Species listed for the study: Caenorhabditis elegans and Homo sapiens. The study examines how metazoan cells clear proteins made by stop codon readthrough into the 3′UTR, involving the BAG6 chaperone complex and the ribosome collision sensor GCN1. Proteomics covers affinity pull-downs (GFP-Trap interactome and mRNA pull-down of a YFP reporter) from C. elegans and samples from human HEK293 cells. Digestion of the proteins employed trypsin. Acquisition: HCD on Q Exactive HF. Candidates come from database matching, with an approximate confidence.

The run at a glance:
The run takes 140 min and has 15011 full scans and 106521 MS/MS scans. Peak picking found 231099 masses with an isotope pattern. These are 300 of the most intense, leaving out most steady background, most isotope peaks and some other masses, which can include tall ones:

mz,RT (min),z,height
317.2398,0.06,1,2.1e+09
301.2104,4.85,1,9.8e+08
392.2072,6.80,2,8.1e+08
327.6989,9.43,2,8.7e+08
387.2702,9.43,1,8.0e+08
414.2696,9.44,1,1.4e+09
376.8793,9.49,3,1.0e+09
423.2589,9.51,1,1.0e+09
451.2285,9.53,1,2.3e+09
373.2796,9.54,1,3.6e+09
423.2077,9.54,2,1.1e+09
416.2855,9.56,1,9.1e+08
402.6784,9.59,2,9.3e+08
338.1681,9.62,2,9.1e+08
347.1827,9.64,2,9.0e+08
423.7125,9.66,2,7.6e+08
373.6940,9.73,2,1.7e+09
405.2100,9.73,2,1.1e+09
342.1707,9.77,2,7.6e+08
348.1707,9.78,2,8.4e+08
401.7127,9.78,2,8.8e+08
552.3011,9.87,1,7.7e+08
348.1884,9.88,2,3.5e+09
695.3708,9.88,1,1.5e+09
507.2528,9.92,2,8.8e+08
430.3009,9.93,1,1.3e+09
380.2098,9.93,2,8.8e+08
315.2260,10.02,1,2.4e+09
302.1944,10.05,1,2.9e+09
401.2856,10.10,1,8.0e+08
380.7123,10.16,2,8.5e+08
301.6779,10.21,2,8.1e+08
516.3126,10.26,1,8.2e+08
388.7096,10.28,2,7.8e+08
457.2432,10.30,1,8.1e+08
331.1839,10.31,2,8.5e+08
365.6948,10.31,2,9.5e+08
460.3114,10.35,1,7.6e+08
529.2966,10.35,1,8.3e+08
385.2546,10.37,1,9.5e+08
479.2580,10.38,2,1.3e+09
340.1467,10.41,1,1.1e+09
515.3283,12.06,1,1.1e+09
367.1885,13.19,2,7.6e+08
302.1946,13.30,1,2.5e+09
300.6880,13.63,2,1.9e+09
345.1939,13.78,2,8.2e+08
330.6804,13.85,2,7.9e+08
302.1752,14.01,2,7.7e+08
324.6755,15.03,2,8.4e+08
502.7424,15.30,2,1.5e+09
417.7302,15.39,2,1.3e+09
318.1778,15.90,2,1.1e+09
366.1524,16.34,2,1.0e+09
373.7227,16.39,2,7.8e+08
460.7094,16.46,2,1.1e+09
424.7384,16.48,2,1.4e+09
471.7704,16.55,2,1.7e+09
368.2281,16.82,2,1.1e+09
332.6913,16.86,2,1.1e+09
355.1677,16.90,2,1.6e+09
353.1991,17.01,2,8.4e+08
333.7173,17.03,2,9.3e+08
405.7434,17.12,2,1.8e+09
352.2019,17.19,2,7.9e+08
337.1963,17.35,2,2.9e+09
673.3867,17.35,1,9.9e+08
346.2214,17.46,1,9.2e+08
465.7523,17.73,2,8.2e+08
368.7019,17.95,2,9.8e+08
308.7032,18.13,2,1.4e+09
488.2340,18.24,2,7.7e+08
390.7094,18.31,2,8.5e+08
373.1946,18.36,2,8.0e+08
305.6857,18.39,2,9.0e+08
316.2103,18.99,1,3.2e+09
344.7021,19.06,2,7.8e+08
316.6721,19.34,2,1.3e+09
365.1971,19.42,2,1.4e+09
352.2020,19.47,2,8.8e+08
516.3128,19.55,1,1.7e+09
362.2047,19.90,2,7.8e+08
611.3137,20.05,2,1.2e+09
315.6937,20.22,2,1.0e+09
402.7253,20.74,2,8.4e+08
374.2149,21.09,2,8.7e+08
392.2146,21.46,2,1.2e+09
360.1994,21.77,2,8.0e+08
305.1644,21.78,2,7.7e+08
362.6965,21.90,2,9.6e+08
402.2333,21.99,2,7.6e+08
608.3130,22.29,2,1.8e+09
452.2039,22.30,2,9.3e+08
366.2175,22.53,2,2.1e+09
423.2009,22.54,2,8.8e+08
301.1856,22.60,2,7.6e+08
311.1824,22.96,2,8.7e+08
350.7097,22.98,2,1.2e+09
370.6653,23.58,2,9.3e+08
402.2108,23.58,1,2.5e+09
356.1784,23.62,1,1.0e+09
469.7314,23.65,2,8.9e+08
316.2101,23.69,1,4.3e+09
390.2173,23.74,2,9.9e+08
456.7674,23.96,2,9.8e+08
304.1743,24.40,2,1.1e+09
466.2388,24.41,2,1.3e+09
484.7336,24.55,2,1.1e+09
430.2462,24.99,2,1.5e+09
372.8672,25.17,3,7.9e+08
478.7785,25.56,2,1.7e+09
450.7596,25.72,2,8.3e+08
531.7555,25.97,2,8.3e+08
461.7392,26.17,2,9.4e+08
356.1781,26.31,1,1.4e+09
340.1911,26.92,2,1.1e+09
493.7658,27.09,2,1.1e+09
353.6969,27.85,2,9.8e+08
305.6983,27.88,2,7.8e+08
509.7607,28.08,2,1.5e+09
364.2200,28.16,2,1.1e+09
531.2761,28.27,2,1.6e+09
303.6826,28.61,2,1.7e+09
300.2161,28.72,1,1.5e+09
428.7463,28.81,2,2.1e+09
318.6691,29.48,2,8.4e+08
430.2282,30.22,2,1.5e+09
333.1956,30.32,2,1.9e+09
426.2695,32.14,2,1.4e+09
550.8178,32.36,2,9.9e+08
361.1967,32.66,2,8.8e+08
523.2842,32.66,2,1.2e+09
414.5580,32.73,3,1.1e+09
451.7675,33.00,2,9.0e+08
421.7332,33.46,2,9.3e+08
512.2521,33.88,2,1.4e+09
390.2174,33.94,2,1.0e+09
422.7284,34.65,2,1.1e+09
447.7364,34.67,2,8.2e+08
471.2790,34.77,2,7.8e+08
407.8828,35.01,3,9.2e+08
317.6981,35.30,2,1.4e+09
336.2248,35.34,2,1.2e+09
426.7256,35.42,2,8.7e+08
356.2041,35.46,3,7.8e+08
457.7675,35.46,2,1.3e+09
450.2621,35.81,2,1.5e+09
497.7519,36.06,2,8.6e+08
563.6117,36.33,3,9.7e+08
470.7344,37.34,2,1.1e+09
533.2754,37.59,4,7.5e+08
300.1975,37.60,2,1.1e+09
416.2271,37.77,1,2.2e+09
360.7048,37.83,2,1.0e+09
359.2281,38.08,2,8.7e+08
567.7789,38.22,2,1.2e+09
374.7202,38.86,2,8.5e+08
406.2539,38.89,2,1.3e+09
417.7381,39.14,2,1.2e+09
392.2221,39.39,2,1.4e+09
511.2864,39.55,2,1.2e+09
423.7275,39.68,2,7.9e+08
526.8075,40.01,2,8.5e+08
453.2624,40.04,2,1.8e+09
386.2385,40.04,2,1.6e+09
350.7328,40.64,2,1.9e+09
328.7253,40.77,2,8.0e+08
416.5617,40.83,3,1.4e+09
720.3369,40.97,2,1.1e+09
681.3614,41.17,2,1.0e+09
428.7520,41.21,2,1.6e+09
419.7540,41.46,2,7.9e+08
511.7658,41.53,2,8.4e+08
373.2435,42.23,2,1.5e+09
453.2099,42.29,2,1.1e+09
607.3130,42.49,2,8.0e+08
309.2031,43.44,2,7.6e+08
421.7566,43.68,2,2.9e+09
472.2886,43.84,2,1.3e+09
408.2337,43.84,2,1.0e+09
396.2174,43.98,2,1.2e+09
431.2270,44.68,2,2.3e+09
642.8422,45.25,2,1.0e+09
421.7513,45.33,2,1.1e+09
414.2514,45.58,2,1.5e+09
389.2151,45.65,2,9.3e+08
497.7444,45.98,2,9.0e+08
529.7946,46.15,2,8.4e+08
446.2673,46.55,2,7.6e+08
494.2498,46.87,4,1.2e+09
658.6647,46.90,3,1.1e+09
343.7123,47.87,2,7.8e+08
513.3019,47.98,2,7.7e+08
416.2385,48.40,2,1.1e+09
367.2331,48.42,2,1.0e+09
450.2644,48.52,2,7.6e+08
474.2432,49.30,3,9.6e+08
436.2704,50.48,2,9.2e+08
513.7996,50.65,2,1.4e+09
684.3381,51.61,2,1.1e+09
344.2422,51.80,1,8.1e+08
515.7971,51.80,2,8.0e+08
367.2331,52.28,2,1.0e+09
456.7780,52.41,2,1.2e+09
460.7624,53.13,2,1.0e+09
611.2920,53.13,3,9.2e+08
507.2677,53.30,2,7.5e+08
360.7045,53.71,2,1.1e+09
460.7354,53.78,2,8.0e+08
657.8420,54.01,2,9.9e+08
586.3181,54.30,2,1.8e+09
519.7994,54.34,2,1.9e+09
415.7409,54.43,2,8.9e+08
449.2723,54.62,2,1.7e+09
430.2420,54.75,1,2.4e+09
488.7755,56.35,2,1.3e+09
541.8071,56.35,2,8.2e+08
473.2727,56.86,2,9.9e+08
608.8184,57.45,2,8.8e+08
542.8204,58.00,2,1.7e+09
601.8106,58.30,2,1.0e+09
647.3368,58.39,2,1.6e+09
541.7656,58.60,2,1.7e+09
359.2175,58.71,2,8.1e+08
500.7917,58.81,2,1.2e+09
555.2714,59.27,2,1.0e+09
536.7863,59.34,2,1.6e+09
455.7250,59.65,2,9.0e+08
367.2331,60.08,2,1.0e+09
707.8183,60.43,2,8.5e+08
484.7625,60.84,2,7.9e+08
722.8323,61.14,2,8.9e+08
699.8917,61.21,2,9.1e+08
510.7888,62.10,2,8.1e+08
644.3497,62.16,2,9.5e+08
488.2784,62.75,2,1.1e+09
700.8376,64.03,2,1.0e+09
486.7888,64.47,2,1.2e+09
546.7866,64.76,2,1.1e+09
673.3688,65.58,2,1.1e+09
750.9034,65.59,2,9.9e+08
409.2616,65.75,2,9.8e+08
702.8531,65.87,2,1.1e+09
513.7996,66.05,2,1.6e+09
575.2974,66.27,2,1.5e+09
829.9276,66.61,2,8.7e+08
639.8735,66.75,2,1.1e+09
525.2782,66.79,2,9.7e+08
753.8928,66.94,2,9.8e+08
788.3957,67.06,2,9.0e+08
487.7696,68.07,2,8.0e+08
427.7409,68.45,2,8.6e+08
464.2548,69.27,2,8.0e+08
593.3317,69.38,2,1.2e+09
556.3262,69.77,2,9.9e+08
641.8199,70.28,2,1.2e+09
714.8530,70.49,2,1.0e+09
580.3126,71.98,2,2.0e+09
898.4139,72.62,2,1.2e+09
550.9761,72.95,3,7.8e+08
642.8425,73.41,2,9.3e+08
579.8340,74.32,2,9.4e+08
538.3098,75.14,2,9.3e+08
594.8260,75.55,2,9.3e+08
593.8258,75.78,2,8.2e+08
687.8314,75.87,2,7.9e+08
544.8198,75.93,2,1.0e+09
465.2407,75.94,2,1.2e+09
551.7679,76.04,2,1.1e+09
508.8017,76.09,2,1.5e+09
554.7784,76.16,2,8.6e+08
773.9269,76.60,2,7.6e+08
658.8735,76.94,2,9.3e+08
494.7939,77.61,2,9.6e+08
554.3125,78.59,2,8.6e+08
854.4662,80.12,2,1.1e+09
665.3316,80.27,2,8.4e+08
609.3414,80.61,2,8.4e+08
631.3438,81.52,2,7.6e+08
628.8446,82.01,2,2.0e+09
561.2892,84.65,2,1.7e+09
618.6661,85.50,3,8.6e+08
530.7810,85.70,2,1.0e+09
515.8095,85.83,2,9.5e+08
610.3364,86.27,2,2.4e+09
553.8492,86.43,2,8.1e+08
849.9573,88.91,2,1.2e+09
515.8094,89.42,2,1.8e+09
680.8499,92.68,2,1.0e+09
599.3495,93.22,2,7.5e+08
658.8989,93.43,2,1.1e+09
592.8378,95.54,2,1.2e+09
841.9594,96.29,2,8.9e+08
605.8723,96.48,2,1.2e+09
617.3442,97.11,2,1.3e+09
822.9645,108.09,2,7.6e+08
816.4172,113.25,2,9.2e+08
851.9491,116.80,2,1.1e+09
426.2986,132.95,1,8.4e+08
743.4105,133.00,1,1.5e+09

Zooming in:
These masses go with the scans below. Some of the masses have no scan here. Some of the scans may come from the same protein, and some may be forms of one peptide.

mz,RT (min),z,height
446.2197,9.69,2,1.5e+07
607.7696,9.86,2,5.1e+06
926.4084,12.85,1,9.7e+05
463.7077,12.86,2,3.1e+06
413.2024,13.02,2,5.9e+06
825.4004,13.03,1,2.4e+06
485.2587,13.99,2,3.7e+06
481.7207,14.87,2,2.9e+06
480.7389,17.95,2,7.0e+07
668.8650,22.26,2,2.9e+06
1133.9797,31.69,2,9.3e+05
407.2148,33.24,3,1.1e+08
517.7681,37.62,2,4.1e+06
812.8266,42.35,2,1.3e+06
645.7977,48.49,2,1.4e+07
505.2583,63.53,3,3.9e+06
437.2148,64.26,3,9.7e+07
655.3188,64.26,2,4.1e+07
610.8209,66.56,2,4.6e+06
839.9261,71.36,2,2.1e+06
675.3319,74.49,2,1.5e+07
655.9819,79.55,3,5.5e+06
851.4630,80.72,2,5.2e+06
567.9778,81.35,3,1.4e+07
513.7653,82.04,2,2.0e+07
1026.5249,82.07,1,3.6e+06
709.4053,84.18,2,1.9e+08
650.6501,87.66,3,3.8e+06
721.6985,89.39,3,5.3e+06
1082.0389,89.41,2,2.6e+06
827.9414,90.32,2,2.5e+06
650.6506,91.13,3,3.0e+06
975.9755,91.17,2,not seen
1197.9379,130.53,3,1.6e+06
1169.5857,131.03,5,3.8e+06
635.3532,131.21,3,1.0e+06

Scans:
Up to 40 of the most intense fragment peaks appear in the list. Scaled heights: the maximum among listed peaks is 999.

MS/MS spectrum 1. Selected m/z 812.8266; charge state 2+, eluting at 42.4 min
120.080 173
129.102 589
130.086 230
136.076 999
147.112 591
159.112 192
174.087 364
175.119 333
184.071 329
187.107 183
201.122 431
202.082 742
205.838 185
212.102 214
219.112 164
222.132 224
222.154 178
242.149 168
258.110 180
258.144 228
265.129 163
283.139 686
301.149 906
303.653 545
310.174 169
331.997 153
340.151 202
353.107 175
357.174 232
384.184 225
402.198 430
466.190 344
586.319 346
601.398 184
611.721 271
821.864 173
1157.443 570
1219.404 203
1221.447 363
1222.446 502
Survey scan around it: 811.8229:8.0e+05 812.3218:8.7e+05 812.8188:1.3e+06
Leading candidate: no reliable match

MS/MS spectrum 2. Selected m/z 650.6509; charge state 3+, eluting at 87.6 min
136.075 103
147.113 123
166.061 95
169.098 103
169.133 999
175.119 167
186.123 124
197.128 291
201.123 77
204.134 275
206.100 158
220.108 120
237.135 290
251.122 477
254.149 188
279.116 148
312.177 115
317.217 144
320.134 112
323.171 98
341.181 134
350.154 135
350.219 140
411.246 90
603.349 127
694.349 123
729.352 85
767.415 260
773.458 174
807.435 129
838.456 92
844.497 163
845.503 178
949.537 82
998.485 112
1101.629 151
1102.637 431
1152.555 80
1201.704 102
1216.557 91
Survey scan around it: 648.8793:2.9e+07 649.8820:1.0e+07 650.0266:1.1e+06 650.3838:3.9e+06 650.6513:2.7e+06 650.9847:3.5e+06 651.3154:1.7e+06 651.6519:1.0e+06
Leading candidate: MFAASLLAM(+15.99)C(+57.02)AGAEVVHR - 0.99
From: Ubiquinol-cytochrome c reductase complex assembly factor 6 (UQCC6, Q69YU5, Homo sapiens)
Interpreted peaks: y1 at 175.119, y2 at 312.177, y3 at 411.246, y7 at 767.415, y8 at 838.456, y9 at 998.485, y11 at 1216.557, b2 at 279.116, b3 at 350.154, y11-CH4SO at 1152.555, a2 at 251.122

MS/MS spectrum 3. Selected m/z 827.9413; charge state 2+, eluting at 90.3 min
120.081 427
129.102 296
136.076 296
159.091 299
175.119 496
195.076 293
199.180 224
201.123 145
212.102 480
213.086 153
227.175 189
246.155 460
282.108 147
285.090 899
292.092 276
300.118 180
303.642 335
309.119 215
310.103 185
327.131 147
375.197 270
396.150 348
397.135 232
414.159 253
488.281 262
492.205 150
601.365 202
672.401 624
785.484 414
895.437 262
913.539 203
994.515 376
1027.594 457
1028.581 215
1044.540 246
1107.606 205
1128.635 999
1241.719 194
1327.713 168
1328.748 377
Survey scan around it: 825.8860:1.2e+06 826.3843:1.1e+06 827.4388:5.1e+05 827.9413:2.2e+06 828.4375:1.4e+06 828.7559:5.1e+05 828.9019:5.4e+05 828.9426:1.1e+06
Leading candidate: NPDSITNQIALLEAR - 0.99
From: Structural maintenance of chromosomes protein 4 (SMC4, Q9NTJ3, Homo sapiens)
Interpreted peaks: y1 at 175.119, y2 at 246.155, y3 at 375.197, y4 at 488.281, y5 at 601.365, y6 at 672.401, y7 at 785.484, y8 at 913.539, y9 at 1027.594, y10 at 1128.635, y11 at 1241.719, y12 at 1328.748, b2 at 212.102, b3 at 327.131, b4 at 414.159, b2-NH3 at 195.076, b3-H2O at 309.119, b3-NH3 at 310.103, b4-H2O at 396.150, b4-NH3 at 397.135, int LL-CO at 199.180, int SI at 201.123, int PD at 213.086, int LL at 227.175, int PDS-H2O at 282.108, int PDS at 300.118

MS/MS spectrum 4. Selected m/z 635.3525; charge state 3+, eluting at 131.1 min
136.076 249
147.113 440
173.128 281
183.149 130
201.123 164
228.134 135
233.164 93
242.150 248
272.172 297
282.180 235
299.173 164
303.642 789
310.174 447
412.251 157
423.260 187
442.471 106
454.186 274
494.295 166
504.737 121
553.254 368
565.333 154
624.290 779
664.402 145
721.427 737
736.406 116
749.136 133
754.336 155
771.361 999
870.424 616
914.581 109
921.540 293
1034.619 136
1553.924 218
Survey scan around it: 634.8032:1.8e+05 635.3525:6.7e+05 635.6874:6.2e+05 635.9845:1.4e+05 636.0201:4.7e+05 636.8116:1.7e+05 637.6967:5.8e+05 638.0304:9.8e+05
Leading candidate: NHMAVAFVLSLGVAALYK - 0.99
From: Cytochrome c oxidase subunit 6C (COX6C, P09669, Homo sapiens)
Interpreted peaks: y1 at 147.113, y2 at 310.174, y3 at 423.260, y4 at 494.295, y5 at 565.333, y6 at 664.402, y7 at 721.427, y9 at 921.540, y10 at 1034.619, b4 at 454.186, b5 at 553.254, b6 at 624.290, b7 at 771.361, b8 at 870.424, b6-H2O 2+ at 303.642, b7-NH3 at 754.336, int LS-CO at 173.128, int LS at 201.123, int GVA at 228.134, int AVA at 242.150, int GVAA at 299.173, Y immonium at 136.076

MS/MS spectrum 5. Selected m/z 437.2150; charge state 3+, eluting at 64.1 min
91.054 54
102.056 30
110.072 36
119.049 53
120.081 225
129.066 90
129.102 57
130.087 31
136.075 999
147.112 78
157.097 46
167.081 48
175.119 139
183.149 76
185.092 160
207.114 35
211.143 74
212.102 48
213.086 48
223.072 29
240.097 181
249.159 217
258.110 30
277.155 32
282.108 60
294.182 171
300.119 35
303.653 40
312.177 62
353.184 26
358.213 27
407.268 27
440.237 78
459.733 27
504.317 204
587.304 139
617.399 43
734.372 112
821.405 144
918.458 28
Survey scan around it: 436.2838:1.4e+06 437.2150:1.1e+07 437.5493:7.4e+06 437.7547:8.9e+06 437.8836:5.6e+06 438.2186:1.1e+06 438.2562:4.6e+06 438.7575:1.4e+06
Leading candidate: YLDPSFFQHR - 0.99
From: Transmembrane 9 superfamily member 3 (TM9SF3, Q9HD45, Homo sapiens)
Interpreted peaks: y1 at 175.119, y2 at 312.177, y3 at 440.237, y4 at 587.304, y5 at 734.372, y6 at 821.405, y7 at 918.458, y7 2+ at 459.733, b2 at 277.155, a2 at 249.159, int PS-CO at 157.097, int PS-H2O at 167.081, int PS at 185.092, int DP at 213.086, int DPS-H2O at 282.108, int DPS at 300.119, H immonium at 110.072, F immonium at 120.081, Y immonium at 136.075

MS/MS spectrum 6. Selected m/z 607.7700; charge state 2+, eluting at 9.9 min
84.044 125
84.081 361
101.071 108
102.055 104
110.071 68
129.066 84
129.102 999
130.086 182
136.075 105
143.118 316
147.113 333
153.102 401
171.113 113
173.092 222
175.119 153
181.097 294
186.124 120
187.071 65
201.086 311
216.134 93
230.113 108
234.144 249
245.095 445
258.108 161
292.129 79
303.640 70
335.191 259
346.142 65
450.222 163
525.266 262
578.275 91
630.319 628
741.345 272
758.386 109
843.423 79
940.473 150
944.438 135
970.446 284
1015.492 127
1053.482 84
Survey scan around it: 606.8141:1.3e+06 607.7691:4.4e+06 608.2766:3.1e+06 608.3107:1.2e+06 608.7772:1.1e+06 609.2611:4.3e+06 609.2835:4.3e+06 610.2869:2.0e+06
Leading candidate: PM(+15.99)TQYQDTSK - 0.99
From: Survival of motor neuron-related-splicing factor 30 (SMNDC1, O75940, Homo sapiens)
Interpreted peaks: y1 at 147.113, y2 at 234.144, y3 at 335.191, y4 at 450.222, y5 at 578.275, y6 at 741.345, y8 at 970.446, b2 at 245.095, b3 at 346.142, y1-H2O at 129.102, y1-NH3 at 130.086, y2-H2O at 216.134, y9-CH4SO at 1053.482, b2-CH4SO at 181.097, Q-NH3 immonium at 84.044, K-NH3 immonium at 84.081, Q immonium at 101.071, Y immonium at 136.075

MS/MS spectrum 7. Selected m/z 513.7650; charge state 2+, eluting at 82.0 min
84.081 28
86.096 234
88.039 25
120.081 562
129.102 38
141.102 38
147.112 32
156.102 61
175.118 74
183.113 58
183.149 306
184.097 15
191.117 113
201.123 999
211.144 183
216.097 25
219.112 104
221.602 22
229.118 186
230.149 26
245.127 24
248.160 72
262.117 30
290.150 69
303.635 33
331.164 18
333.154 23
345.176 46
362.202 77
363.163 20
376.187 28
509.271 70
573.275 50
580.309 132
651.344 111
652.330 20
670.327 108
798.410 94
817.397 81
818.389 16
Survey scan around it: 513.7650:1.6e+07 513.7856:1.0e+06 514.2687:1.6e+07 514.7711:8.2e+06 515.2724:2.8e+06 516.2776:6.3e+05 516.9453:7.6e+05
Leading candidate: DIFAAFNTK - 0.99
From: Cytochrome c oxidase assembly protein COX18, mitochondrial (COX18, Q8N8Q8, Homo sapiens)
Interpreted peaks: y1 at 147.112, y2 at 248.160, y3 at 362.202, y4 at 509.271, y5 at 580.309, y6 at 651.344, y7 at 798.410, b2 at 229.118, b3 at 376.187, y1-H2O at 129.102, y2-H2O at 230.149, y3-NH3 at 345.176, a1 at 88.039, a2 at 201.123, int FA-CO at 191.117, int NT at 216.097, int FA at 219.112, int FN at 262.117, int FAA at 290.150, int AFN at 333.154, int FNT at 363.163, K-NH3 immonium at 84.081, L/I immonium at 86.096, F immonium at 120.081

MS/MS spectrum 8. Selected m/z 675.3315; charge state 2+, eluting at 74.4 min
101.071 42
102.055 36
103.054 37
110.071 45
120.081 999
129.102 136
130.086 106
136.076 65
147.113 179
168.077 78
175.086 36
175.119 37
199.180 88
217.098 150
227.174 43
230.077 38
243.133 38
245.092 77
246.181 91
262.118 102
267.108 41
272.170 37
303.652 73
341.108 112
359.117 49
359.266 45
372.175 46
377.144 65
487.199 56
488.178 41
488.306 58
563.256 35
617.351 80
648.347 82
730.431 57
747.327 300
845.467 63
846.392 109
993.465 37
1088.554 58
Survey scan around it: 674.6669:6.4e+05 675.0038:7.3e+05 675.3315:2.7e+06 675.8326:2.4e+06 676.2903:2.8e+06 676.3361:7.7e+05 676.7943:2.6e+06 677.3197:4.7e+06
Leading candidate: FNDQDIEEIVK - 0.99
From: RNA polymerase-associated protein RTF1 homolog (RTF1, Q92541, Homo sapiens)
Interpreted peaks: y1 at 147.113, y2 at 246.181, y3 at 359.266, y4 at 488.306, y5 at 617.351, y6 at 730.431, y7 at 845.467, y9 at 1088.554, b2 at 262.118, b3 at 377.144, y1-H2O at 129.102, y1-NH3 at 130.086, b2-NH3 at 245.092, b4-H2O at 487.199, b4-NH3 at 488.178, int ND at 230.077, int IE at 243.133, int DQD at 359.117, int IEE at 372.175, Q immonium at 101.071, E immonium at 102.055, F immonium at 120.081

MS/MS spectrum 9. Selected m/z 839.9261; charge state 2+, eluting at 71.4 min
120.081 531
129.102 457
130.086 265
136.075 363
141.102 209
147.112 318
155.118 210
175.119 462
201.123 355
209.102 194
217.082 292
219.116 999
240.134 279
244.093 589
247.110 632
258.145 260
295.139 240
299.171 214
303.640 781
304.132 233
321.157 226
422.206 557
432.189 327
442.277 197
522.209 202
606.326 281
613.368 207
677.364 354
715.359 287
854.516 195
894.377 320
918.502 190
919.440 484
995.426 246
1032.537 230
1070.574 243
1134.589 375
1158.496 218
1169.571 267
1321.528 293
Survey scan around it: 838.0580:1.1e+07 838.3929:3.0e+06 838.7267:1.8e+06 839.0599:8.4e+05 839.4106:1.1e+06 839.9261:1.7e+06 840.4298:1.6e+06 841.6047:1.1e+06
Leading candidate: M(+15.99)VGQLSEGAIAAIM(+15.99)QK - 0.99
From: Replication protein A 70 kDa DNA-binding subunit (RPA1, P27694, Homo sapiens)
Interpreted peaks: y1 at 147.112, y3 at 422.206, y5 at 606.326, y6 at 677.364, y9 at 918.502, y11 at 1134.589, b2 at 247.110, b3 at 304.132, b4 at 432.189, y1-H2O at 129.102, y1-NH3 at 130.086, y2-NH3 at 258.145, y6-CH4SO at 613.368, y11-CH4SO at 1070.574, b3-CH4SO at 240.134, a2 at 219.116, int GQL at 299.171

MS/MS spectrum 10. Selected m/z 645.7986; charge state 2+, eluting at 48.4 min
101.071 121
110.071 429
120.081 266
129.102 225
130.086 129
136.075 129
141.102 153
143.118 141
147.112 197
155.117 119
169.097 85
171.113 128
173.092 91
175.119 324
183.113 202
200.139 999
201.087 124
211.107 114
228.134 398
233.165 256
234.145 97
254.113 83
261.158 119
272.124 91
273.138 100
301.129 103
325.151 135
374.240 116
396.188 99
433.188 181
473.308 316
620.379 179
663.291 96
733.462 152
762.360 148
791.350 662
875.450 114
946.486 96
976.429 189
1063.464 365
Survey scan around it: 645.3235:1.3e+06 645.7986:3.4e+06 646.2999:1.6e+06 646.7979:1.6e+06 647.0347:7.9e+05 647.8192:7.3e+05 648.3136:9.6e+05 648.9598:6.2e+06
Leading candidate: NLSGQPN(+0.98)FPC(+57.02)R - 0.30
From: Transmembrane 9 superfamily member 3 (TM9SF3, Q9HD45, Homo sapiens), if the peptide is right
Interpreted peaks: y1 at 175.119, y6 at 791.350, y8 at 976.429, y9 at 1063.464, b2 at 228.134, b2-NH3 at 211.107, a2 at 200.139, Q immonium at 101.071, F immonium at 120.081

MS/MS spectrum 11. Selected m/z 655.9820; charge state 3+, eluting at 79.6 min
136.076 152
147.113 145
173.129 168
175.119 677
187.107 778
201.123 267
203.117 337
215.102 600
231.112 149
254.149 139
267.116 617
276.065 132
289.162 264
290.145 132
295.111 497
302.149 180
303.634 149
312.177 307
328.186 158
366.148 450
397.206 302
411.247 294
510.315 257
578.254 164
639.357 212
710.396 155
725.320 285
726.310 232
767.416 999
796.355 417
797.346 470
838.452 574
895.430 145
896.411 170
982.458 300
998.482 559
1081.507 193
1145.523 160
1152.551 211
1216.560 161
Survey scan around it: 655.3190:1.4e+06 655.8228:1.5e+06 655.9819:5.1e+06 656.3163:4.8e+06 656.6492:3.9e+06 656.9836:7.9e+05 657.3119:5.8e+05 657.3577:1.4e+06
Relative to scan 2, this peptide measures about 15.99 Da heavier. Recurring here: scan 2's y1, y2, y3, y7, y8, y9 and y11. Shifted by that mass: that scan's b2 to 295.111, b3 to 366.148.
Leading candidate: M(+15.99)FAASLLAM(+15.99)C(+57.02)AGAEVVHR - 0.99
From: Ubiquinol-cytochrome c reductase complex assembly factor 6 (UQCC6, Q69YU5, Homo sapiens)
Interpreted peaks: y1 at 175.119, y2 at 312.177, y3 at 411.247, y4 at 510.315, y5 at 639.357, y6 at 710.396, y7 at 767.416, y8 at 838.452, y9 at 998.482, y10 at 1145.523, y11 at 1216.560, b2 at 295.111, b3 at 366.148, b17 2+ at 896.411, y11-CH4SO at 1152.551, b2-CH4SO at 231.112, b3-CH4SO at 302.149, a2 at 267.116, int SL-CO at 173.129, int SL at 201.123, int EVV at 328.186

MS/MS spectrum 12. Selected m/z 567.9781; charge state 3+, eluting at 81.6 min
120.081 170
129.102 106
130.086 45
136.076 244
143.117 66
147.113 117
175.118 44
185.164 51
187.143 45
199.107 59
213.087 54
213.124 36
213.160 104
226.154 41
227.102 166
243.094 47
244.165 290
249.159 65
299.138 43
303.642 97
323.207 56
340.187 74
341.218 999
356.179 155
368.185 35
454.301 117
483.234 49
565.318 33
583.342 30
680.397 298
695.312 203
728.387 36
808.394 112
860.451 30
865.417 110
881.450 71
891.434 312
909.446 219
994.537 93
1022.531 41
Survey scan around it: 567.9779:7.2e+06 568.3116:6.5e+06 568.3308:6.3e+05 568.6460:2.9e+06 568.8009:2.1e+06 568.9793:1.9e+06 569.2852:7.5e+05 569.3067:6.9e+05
Leading candidate: YYRPDLTIPEIPPK - 0.99
From: Ubiquinol-cytochrome c reductase complex assembly factor 6 (UQCC6, Q69YU5, Homo sapiens)
Interpreted peaks: y1 at 147.113, y2 at 244.165, y3 at 341.218, y4 at 454.301, y5 at 583.342, y6 at 680.397, b3 at 483.234, b5 at 695.312, b6 at 808.394, b7 at 909.446, b8 at 1022.531, y1-H2O at 129.102, y1-NH3 at 130.086, y2-H2O at 226.154, y3-H2O at 323.207, b7-H2O at 891.434, a2 at 299.138, a7 at 881.450, a8 at 994.537, int PE-CO at 199.107, int PD at 213.087, int PE at 227.102, int IPE at 340.187, Y immonium at 136.076

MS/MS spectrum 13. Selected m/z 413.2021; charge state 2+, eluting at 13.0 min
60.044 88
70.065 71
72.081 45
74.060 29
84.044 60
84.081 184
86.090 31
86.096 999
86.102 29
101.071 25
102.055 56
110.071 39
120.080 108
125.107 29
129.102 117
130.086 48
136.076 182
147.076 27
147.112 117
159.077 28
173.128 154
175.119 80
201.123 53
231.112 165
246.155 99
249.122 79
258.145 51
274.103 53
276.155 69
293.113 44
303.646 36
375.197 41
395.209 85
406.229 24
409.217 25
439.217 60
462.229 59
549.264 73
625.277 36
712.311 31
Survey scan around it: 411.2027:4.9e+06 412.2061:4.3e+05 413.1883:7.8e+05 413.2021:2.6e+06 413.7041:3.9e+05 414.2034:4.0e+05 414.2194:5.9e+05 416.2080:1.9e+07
Leading candidate: LSGEYEK - 0.99
From: Heat shock 70 kDa protein 4 (HSPA4, P34932, Homo sapiens)
Interpreted peaks: y1 at 147.112, y2 at 276.155, y3 at 439.217, y5 at 625.277, y6 at 712.311, b2 at 201.123, b3 at 258.145, y1-H2O at 129.102, y1-NH3 at 130.086, a2 at 173.128, int SGE at 274.103, int EY at 293.113, S immonium at 60.044, E-H2O immonium at 84.044, K-NH3 immonium at 84.081, L/I immonium at 86.096, E immonium at 102.055, Y immonium at 136.076

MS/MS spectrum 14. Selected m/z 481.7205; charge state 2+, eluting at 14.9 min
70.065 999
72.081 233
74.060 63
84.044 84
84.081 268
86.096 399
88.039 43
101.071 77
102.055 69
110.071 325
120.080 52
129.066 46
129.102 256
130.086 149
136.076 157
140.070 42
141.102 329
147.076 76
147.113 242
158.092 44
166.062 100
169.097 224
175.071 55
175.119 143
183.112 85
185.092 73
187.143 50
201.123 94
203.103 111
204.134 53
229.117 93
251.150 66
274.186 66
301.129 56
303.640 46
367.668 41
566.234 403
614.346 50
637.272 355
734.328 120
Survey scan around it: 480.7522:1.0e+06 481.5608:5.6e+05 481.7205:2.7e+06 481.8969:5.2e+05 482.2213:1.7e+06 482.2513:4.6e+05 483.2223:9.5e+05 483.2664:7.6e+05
Leading candidate: LDPAGSC(+57.02)SR - 0.99
From: Zinc finger CCCH domain-containing protein 3 (ZC3H3, Q8IXZ2, Homo sapiens)
Interpreted peaks: y1 at 175.119, y5 at 566.234, y6 at 637.272, y7 at 734.328, y7 2+ at 367.668, b2 at 229.117, y1-NH3 at 158.092, a2 at 201.123, int AG-CO at 101.071, int AG at 129.066, int PA-CO at 141.102, int PA at 169.097, P immonium at 70.065, L/I immonium at 86.096, D immonium at 88.039

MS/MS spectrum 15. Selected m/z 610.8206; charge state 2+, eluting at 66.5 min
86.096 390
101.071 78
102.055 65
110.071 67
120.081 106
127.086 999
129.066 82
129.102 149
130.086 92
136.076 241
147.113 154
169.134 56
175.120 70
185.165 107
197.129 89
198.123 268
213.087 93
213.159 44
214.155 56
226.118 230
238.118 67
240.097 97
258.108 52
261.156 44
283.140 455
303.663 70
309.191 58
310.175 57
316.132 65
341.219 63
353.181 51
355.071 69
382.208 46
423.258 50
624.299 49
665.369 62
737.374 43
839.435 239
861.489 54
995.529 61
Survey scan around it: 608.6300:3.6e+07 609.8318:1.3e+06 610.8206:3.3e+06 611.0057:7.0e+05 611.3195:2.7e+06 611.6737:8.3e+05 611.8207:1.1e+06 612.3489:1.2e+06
Leading candidate: (+57.02)-PAGVPMSTYLK - 0.70
From: Ubiquinol-cytochrome c reductase complex assembly factor 6 (UQCC6, Q69YU5, Homo sapiens), if the peptide is right
Interpreted peaks: y1 at 147.113, y3 at 423.258, y7 at 839.435, y9 at 995.529, b2 at 226.118, b3 at 283.140, b4 at 382.208, y1-H2O at 129.102, y1-NH3 at 130.086, a1 at 127.086, a2 at 198.123, int AG-CO at 101.071, int AG at 129.066, int VP-CO at 169.134, int VP at 197.129, int PMS at 316.132, L/I immonium at 86.096, Y immonium at 136.076

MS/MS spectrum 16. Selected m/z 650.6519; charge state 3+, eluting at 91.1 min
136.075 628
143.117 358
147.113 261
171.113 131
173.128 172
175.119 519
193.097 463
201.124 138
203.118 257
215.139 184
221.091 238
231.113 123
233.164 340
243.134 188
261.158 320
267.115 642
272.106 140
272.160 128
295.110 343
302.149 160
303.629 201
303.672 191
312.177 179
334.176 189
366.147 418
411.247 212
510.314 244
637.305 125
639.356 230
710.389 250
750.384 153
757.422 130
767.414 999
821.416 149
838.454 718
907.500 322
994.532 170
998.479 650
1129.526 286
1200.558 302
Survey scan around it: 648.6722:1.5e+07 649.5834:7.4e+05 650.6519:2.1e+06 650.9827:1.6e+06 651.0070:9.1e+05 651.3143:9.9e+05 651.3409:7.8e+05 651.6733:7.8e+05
The same precursor as scan 2, but 3 min later. A modification may sit on another residue here, which would move the fragments between the two sites. Shared peaks include that scan's y1, y2, y3, y7, y8 and y9.
Leading candidate: M(+15.99)FAASLLAMC(+57.02)AGAEVVHR - 0.99
From: Ubiquinol-cytochrome c reductase complex assembly factor 6 (UQCC6, Q69YU5, Homo sapiens)
Interpreted peaks: y1 at 175.119, y2 at 312.177, y3 at 411.247, y4 at 510.314, y5 at 639.356, y6 at 710.389, y7 at 767.414, y8 at 838.454, y9 at 998.479, y10 at 1129.526, y11 at 1200.558, b2 at 295.110, b3 at 366.147, b6 at 637.305, b7 at 750.384, b8 at 821.416, b2-CH4SO at 231.113, b3-CH4SO at 302.149, b8-CH4SO at 757.422, a2 at 267.115, int SL-CO at 173.128, int SL at 201.124, int ASL at 272.160

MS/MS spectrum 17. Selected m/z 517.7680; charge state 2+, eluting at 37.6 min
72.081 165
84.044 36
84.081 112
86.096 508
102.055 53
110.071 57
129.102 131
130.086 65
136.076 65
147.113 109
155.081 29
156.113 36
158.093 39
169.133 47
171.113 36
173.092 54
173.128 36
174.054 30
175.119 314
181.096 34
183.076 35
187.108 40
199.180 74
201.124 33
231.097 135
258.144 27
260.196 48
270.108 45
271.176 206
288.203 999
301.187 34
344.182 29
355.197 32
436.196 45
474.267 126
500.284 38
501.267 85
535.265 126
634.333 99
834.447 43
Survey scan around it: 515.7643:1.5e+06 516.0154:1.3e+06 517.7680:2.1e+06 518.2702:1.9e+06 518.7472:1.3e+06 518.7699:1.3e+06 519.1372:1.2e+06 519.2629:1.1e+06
Leading candidate: EASLVVTC(+57.02)R - 0.99
From: Zinc finger CCCH domain-containing protein 3 (ZC3H3, Q8IXZ2, Homo sapiens)
Interpreted peaks: y1 at 175.119, y3 at 436.196, y4 at 535.265, y5 at 634.333, y7 at 834.447, y1-NH3 at 158.093, b2-H2O at 183.076, b3-H2O at 270.108, a1 at 102.055, a2 at 173.092, V immonium at 72.081, E-H2O immonium at 84.044, L/I immonium at 86.096

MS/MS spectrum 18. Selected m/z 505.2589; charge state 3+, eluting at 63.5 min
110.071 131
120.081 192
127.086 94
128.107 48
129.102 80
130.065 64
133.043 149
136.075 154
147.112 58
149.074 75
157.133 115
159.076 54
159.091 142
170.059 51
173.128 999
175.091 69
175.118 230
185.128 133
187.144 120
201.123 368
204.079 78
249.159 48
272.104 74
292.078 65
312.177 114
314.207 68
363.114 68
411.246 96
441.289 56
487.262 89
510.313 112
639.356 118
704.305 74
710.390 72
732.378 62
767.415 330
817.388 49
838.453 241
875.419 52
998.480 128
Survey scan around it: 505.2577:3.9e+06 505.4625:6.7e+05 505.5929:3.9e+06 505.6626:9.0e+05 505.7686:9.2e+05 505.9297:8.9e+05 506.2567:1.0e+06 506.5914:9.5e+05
Against scan 2, the neutral mass is about 436.18 Da lighter. Recurring here: scan 2's y1, y2, y3, y7, y8 and y9.
Leading candidate: SLLAMC(+57.02)AGAEVVHR - 0.99
From: Ubiquinol-cytochrome c reductase complex assembly factor 6 (UQCC6, Q69YU5, Homo sapiens)
Interpreted peaks: y1 at 175.118, y2 at 312.177, y3 at 411.246, y4 at 510.313, y5 at 639.356, y6 at 710.390, y7 at 767.415, y8 at 838.453, y9 at 998.480, b2 at 201.123, b3 at 314.207, a2 at 173.128, int LA-CO at 157.133, int LA at 185.128, int MC(+57.02) at 292.078, int AMC(+57.02) at 363.114, H immonium at 110.071, C(cam) immonium at 133.043

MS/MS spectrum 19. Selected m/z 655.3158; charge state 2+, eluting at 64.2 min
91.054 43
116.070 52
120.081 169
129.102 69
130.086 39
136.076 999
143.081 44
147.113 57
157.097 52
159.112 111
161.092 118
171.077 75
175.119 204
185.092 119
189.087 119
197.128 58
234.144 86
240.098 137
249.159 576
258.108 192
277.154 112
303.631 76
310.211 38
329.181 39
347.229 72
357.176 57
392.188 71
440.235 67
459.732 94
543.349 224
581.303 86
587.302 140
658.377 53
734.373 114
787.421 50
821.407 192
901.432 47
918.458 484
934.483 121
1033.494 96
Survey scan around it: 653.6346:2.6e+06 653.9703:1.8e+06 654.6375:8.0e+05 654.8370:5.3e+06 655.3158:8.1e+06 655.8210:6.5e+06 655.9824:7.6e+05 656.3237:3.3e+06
Same neutral mass as scan 5, at another charge and at about the same time. Recurring here: that scan's b2, y1, y3, y4, y5, y6, y7 and y7 2+.
Leading candidate: YLDPSFFQHR - 0.99
From: Transmembrane 9 superfamily member 3 (TM9SF3, Q9HD45, Homo sapiens)
Interpreted peaks: y1 at 175.119, y3 at 440.235, y4 at 587.302, y5 at 734.373, y6 at 821.407, y7 at 918.458, y7 2+ at 459.732, y8 at 1033.494, b2 at 277.154, b3 at 392.188, y7-NH3 at 901.432, a2 at 249.159, int PS-CO at 157.097, int PS at 185.092, F immonium at 120.081, Y immonium at 136.076
Another precursor seems to contribute: TSSVFEDPVISK/2 at m/z 654.83, with y1 at 147.113, b2 at 189.087, y2 at 234.144, y3 at 347.229, y5 at 543.349, y6 at 658.377, y7 at 787.421, y8 at 934.483

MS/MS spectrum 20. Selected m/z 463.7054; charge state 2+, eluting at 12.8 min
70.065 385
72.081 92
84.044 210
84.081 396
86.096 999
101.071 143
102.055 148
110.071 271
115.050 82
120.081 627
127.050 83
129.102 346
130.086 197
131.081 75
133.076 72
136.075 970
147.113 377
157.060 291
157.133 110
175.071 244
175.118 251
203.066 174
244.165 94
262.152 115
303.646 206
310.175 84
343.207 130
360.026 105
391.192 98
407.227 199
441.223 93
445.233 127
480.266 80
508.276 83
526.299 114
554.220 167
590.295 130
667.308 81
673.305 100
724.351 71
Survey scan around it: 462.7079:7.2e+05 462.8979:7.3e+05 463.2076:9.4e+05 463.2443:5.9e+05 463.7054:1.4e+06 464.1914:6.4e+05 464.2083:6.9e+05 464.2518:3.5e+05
Leading candidate: SDSETPYK - 0.90
From: Cytochrome c oxidase assembly protein COX18, mitochondrial (COX18, Q8N8Q8, Homo sapiens)
Interpreted peaks: y1 at 147.113, y2 at 310.175, y3 at 407.227, y4 at 508.276, y6 at 724.351, b2 at 203.066, y1-H2O at 129.102, y1-NH3 at 130.086, a2 at 175.071, P immonium at 70.065, E-H2O immonium at 84.044, K-NH3 immonium at 84.081, E immonium at 102.055, Y immonium at 136.075

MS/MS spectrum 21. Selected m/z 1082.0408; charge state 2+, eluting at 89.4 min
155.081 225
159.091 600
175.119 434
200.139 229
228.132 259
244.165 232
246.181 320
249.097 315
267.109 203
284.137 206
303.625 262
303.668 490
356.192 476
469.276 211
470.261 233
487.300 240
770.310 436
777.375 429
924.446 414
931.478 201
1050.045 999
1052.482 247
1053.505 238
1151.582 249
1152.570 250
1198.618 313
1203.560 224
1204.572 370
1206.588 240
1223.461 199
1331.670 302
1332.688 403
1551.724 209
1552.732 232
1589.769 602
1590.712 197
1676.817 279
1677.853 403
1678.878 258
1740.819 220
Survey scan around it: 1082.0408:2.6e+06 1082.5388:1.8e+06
Leading candidate: NLQLLMDRVDEM(+15.99)SQDIVK - 0.80; NLQLLM(+15.99)DRVDEMSQDIVK - 0.10
From: Eukaryotic translation initiation factor 3 subunit H (EIF3H, O15372, Homo sapiens)
Interpreted peaks (best match): y2 at 246.181, b2 at 228.132, b3 at 356.192, b4 at 469.276, b10 at 1198.618, b15-CH4SO at 1740.819, a2 at 200.139, precursor-CH4SO 2+ at 1050.045

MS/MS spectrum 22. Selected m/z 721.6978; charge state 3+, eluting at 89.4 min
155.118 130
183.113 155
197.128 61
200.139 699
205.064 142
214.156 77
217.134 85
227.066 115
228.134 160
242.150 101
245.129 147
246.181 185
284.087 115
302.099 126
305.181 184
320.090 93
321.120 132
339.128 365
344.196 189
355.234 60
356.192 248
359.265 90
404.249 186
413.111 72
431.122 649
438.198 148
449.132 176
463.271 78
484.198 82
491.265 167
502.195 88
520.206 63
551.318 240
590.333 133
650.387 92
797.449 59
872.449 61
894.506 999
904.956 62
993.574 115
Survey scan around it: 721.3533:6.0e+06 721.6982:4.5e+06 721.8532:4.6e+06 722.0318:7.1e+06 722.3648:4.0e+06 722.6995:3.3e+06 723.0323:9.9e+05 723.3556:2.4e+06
Leading candidate: NLQLLMDRVDEM(+15.99)SQDIVK - 0.30; NLQLLM(+15.99)DRVDEMSQDIVK - 0.25
From: Eukaryotic translation initiation factor 3 subunit H (EIF3H, O15372, Homo sapiens), if the peptide is right
Interpreted peaks (best match): y2 at 246.181, y3 at 359.265, b2 at 228.134, b3 at 356.192, a2 at 200.139
Another precursor seems to contribute: EDGM(+15.99)VPFVFVGTK/2 at m/z 721.35, with b3 at 302.099, y3 at 305.181, y4 at 404.249, b4 at 449.132, y5 at 551.318, y6 at 650.387, y8 at 894.506, y9 at 993.574

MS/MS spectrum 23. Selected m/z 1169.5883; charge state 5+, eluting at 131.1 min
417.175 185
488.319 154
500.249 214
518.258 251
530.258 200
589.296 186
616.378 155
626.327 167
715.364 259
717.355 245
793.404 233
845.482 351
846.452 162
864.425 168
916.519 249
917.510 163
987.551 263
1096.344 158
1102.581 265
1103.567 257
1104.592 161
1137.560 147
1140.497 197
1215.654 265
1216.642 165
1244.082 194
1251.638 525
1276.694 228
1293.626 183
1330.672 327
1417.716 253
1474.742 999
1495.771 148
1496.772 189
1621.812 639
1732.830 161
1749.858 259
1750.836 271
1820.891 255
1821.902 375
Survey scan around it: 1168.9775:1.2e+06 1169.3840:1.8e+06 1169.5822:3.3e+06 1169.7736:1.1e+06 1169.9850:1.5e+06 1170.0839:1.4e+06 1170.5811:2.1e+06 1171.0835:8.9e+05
Leading candidate: not identified
Some peaks fit a peptide that may have been co-isolated: EVAAFAQFGSDLDAATQQLLSR/2 at m/z 1169.59, with y4 at 488.319, b5 at 518.258, b6 at 589.296, y5 at 616.378, b7 at 717.355, y7 at 845.482, b8 at 864.425, y8 at 916.519, y9 at 987.551, y10 at 1102.581, y14 at 1474.742, y15 at 1621.812

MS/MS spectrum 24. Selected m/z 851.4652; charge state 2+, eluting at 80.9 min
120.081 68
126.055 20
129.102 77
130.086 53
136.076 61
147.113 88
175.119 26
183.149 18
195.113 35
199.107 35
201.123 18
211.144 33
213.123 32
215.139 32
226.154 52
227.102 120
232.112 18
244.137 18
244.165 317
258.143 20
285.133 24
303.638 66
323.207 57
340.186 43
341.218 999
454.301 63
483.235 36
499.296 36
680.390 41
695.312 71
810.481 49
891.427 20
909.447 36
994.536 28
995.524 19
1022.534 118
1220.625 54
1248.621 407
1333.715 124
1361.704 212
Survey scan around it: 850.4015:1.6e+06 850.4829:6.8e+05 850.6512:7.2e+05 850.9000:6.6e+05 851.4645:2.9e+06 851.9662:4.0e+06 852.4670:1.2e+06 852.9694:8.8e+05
The same neutral mass as scan 12, in a different charge state. Shared peaks include scan 12's b5, b7, b8, y1, y2, y3, y4 and y6.
Leading candidate: YYRPDLTIPEIPPK - 0.99
From: Ubiquinol-cytochrome c reductase complex assembly factor 6 (UQCC6, Q69YU5, Homo sapiens)
Interpreted peaks: y1 at 147.113, y2 at 244.165, y3 at 341.218, y4 at 454.301, y6 at 680.390, b3 at 483.235, b5 at 695.312, b7 at 909.447, b8 at 1022.534, b10 at 1248.621, b11 at 1361.704, y1-H2O at 129.102, y1-NH3 at 130.086, y2-H2O at 226.154, y3-H2O at 323.207, b7-H2O at 891.427, a8 at 994.536, a10 at 1220.625, a11 at 1333.715, int IP-CO at 183.149, int PP at 195.113, int PE-CO at 199.107, int IP at 211.144, int LT at 215.139, int PE at 227.102, int IPE at 340.186, Y immonium at 136.076

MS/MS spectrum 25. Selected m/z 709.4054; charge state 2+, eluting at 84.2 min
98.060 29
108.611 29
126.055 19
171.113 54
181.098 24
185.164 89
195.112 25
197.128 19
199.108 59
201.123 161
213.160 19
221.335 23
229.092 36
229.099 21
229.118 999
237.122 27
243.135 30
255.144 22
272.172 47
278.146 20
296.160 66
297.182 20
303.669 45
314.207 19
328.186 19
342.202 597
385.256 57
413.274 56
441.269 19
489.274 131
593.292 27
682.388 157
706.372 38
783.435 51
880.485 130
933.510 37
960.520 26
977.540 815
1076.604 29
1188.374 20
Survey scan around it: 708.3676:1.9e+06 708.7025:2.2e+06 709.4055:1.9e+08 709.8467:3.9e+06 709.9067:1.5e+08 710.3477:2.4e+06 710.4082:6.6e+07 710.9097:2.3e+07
Leading candidate: VELVPPTPAEIPR - 0.99
From: ATP synthase F(0) complex subunit g, mitochondrial (ATP5MG, O75964, Homo sapiens) (or a close relative)
Interpreted peaks: y2 at 272.172, y3 at 385.256, y6 at 682.388, y7 at 783.435, y8 at 880.485, y9 at 977.540, y9 2+ at 489.274, y10 at 1076.604, b2 at 229.118, b3 at 342.202, b4 at 441.269, y2-NH3 at 255.144, y9-NH3 at 960.520, a2 at 201.123, a3 at 314.207, a4 at 413.274, int PT-CO at 171.113, int PT-H2O at 181.098, int LV-CO at 185.164, int PP at 195.112, int VP at 197.128, int PT at 199.108, int LV at 213.160, int EL at 243.135, int PPT at 296.160, int PPTPAE at 593.292

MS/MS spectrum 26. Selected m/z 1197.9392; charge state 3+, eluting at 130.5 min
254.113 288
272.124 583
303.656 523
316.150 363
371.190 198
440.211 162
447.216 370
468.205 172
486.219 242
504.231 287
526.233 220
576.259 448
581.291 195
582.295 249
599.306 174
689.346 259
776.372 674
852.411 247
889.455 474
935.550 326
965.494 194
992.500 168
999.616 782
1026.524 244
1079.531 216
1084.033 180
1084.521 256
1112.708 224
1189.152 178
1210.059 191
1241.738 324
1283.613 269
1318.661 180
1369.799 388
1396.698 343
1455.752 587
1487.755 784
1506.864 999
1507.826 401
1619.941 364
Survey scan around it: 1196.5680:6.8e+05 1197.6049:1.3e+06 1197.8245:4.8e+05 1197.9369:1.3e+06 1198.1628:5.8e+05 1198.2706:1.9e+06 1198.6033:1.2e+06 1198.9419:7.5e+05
Leading candidate: TSTVDLPIENQLLWQIDREM(+15.99)LNLYIENEGK as its M+1 isotope - 0.85
From: Heat shock 70 kDa protein 4 (HSPA4, P34932, Homo sapiens)
Interpreted peaks: y4 at 447.216, y5 at 576.259, y6 at 689.346, y7 at 852.411, y8 at 965.494, y9 at 1079.531, y17 2+ at 1084.033, y24 2+ at 1487.755, b5 at 504.231, y3-NH3 at 316.150, y24-CH4SO 2+ at 1455.752, b3-H2O at 272.124, b4-H2O at 371.190, b5-H2O at 486.219, b6-H2O at 599.306

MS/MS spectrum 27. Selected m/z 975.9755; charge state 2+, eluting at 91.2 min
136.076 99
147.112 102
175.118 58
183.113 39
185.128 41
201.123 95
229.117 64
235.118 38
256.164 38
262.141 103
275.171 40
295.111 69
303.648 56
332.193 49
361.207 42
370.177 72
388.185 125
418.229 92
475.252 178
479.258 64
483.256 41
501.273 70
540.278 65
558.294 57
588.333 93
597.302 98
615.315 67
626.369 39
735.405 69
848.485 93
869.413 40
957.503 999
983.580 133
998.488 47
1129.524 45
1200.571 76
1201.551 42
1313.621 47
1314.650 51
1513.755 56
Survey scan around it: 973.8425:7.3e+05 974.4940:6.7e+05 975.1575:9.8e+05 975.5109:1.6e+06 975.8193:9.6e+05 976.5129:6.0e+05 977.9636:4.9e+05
Leading candidate: M(+15.99)FAASLLAMC(+57.02)AGAEVVHR as its M+1 isotope - 0.90
From: Ubiquinol-cytochrome c reductase complex assembly factor 6 (UQCC6, Q69YU5, Homo sapiens)
Interpreted peaks: y1 at 175.118, y9 at 998.488, y10 at 1129.524, y11 at 1200.571, y12 at 1313.621, y14 at 1513.755, b2 at 295.111

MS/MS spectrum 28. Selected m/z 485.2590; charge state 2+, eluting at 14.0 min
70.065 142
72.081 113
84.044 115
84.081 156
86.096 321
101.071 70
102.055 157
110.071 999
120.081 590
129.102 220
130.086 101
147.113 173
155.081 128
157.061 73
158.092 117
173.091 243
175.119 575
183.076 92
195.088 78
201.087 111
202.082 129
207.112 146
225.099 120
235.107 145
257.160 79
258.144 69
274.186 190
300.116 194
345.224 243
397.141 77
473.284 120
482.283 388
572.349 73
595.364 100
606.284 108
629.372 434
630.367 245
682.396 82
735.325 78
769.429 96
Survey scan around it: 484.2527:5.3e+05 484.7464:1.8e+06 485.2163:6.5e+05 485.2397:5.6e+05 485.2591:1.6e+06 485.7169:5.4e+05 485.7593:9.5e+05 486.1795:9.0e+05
Leading candidate: EASSLHAVR - 0.99
From: Zinc finger CCCH domain-containing protein 3 (ZC3H3, Q8IXZ2, Homo sapiens)
Interpreted peaks: y1 at 175.119, y2 at 274.186, y3 at 345.224, y4 at 482.283, y5 at 595.364, y6 at 682.396, y7 at 769.429, b2 at 201.087, y1-NH3 at 158.092, y2-NH3 at 257.160, b2-H2O at 183.076, a1 at 102.055, a2 at 173.091, V immonium at 72.081, E-H2O immonium at 84.044, L/I immonium at 86.096, H immonium at 110.071

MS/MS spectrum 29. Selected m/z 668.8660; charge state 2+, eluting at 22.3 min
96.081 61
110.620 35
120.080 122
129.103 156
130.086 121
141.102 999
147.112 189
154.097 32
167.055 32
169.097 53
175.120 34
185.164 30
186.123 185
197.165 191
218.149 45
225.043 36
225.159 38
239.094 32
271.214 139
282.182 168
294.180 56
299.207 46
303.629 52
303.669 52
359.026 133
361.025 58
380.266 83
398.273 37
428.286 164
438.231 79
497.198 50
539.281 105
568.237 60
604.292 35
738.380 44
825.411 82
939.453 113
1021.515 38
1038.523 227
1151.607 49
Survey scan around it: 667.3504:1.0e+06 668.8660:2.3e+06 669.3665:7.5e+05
Leading candidate: K(+57.02)IVNSAQTGSFK - 0.65; (+57.02)-KIVNSAQTGSFK - 0.25
From: ATP synthase F(0) complex subunit g, mitochondrial (ATP5MG, O75964, Homo sapiens)
Interpreted peaks (best match): y1 at 147.112, y2 at 294.180, y4 at 438.231, y5 at 539.281, y7 at 738.380, y8 at 825.411, y9 at 939.453, y10 at 1038.523, y11 at 1151.607, b2 at 299.207, b3 at 398.273, y1-H2O at 129.103, y1-NH3 at 130.086, b2-NH3 at 282.182, b3-H2O at 380.266, a2 at 271.214, F immonium at 120.080

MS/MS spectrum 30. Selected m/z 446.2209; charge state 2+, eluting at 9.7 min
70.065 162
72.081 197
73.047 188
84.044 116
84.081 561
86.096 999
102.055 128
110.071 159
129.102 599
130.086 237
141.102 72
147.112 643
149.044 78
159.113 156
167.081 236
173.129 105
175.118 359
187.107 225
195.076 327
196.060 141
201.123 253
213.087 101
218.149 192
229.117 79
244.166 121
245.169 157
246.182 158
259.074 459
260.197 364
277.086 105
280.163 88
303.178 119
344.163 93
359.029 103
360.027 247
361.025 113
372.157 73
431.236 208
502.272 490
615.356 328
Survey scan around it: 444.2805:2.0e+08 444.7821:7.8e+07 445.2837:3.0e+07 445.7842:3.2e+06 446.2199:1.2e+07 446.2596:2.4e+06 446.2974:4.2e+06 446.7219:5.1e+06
Leading candidate: EM(+15.99)IAQQR - 0.99
From: Survival of motor neuron-related-splicing factor 30 (SMNDC1, O75940, Homo sapiens)
Interpreted peaks: y1 at 175.118, y2 at 303.178, y3 at 431.236, y4 at 502.272, y5 at 615.356, b2 at 277.086, b2-CH4SO at 213.087, b2-H2O at 259.074, b3-H2O at 372.157, a1 at 102.055, E-H2O immonium at 84.044, L/I immonium at 86.096

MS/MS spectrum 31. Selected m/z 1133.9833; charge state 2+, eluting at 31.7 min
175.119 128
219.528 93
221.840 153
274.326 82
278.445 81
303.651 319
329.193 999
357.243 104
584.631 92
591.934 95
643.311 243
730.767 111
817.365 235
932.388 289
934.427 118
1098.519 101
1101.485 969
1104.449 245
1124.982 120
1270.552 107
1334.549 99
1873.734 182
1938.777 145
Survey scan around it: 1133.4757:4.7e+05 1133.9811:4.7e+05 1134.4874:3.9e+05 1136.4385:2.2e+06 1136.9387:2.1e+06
Leading candidate: SSRLEEDDGDVAM(+15.99)SDAQDGPR as its M+1 isotope - 0.90
From: Nuclear RNA export factor 1 (NXF1, Q9UBU9, Homo sapiens)
Interpreted peaks: y1 at 175.119, y3 at 329.193, y6 at 643.311, y13 at 1334.549, b7 at 817.365, b8 at 932.388, b10 at 1104.449, y11-CH4SO at 1098.519, y13-CH4SO at 1270.552, precursor-NH3 2+ at 1124.982

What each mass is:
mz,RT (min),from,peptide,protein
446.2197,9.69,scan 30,EM(+15.99)IAQQR,SMNDC1
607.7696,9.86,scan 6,PM(+15.99)TQYQDTSK,SMNDC1
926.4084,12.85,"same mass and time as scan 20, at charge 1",SDSETPYK,COX18
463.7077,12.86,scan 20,SDSETPYK,COX18
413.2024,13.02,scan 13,LSGEYEK,HSPA4
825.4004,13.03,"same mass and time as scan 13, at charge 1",LSGEYEK,HSPA4
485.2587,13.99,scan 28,EASSLHAVR,ZC3H3
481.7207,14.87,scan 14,LDPAGSC(+57.02)SR,ZC3H3
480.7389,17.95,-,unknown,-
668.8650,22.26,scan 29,K(+57.02)IVNSAQTGSFK (site uncertain),ATP5MG
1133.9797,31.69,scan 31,SSRLEEDDGDVAM(+15.99)SDAQDGPR as its M+1 isotope,NXF1
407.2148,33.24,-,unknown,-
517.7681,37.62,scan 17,EASLVVTC(+57.02)R,ZC3H3
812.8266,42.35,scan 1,unknown,-
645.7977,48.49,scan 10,NLSGQPN(+0.98)FPC(+57.02)R (only a guess),"TM9SF3, if the peptide is right"
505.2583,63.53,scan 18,SLLAMC(+57.02)AGAEVVHR,UQCC6
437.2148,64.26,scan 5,YLDPSFFQHR,TM9SF3
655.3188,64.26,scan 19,YLDPSFFQHR,TM9SF3
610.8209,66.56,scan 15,(+57.02)-PAGVPMSTYLK (uncertain),"UQCC6, if the peptide is right"
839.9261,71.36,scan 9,M(+15.99)VGQLSEGAIAAIM(+15.99)QK,RPA1
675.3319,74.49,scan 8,FNDQDIEEIVK,RTF1
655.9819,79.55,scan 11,M(+15.99)FAASLLAM(+15.99)C(+57.02)AGAEVVHR,UQCC6
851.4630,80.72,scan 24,YYRPDLTIPEIPPK,UQCC6
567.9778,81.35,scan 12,YYRPDLTIPEIPPK,UQCC6
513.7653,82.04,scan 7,DIFAAFNTK,COX18
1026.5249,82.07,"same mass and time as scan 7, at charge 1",DIFAAFNTK,COX18
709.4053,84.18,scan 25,VELVPPTPAEIPR,ATP5MG (or a close relative)
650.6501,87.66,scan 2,MFAASLLAM(+15.99)C(+57.02)AGAEVVHR,UQCC6
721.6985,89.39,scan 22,NLQLLMDRVDEM(+15.99)SQDIVK (only a guess),"EIF3H, if the peptide is right"
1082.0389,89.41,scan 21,NLQLLMDRVDEM(+15.99)SQDIVK (site uncertain),EIF3H
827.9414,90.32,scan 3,NPDSITNQIALLEAR,SMC4
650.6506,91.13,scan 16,M(+15.99)FAASLLAMC(+57.02)AGAEVVHR,UQCC6
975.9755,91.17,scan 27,M(+15.99)FAASLLAMC(+57.02)AGAEVVHR as its M+1 isotope,UQCC6
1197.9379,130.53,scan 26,TSTVDLPIENQLLWQIDREM(+15.99)LNLYIENEGK as its M+1 isotope,HSPA4
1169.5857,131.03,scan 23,unknown,-
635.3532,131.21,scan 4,NHMAVAFVLSLGVAALYK,COX6C

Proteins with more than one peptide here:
- Scans 2, 11, 12, 16, 18, 24 and 27: 3 peptides of Ubiquinol-cytochrome c reductase complex assembly factor 6 (UQCC6, Q69YU5, Homo sapiens). These scans cover residues 13-44 of its 71 residues. Scan 15 may belong here too.
- Scans 6 and 30: 2 peptides of Survival of motor neuron-related-splicing factor 30 (SMNDC1, O75940, Homo sapiens). These scans cover residues 144-150 and 220-229 of its 238 residues.
- Scans 7 and 20: 2 peptides of Cytochrome c oxidase assembly protein COX18, mitochondrial (COX18, Q8N8Q8, Homo sapiens). These scans cover residues 312-328 of its 333 residues.
- Scans 13 and 26: 2 peptides of Heat shock 70 kDa protein 4 (HSPA4, P34932, Homo sapiens). These scans cover residues 574-603 and 632-638 of its 840 residues.
- Scans 14, 17 and 28: 3 peptides of Zinc finger CCCH domain-containing protein 3 (ZC3H3, Q8IXZ2, Homo sapiens). These scans cover residues 294-302, 520-528 and 637-645 of its 948 residues.
- Scans 25 and 29: 2 peptides of ATP synthase F(0) complex subunit g, mitochondrial (ATP5MG, O75964, Homo sapiens). These scans cover residues 36-48 and 55-66 of its 103 residues. 1 of the peptides could also come from a close relative.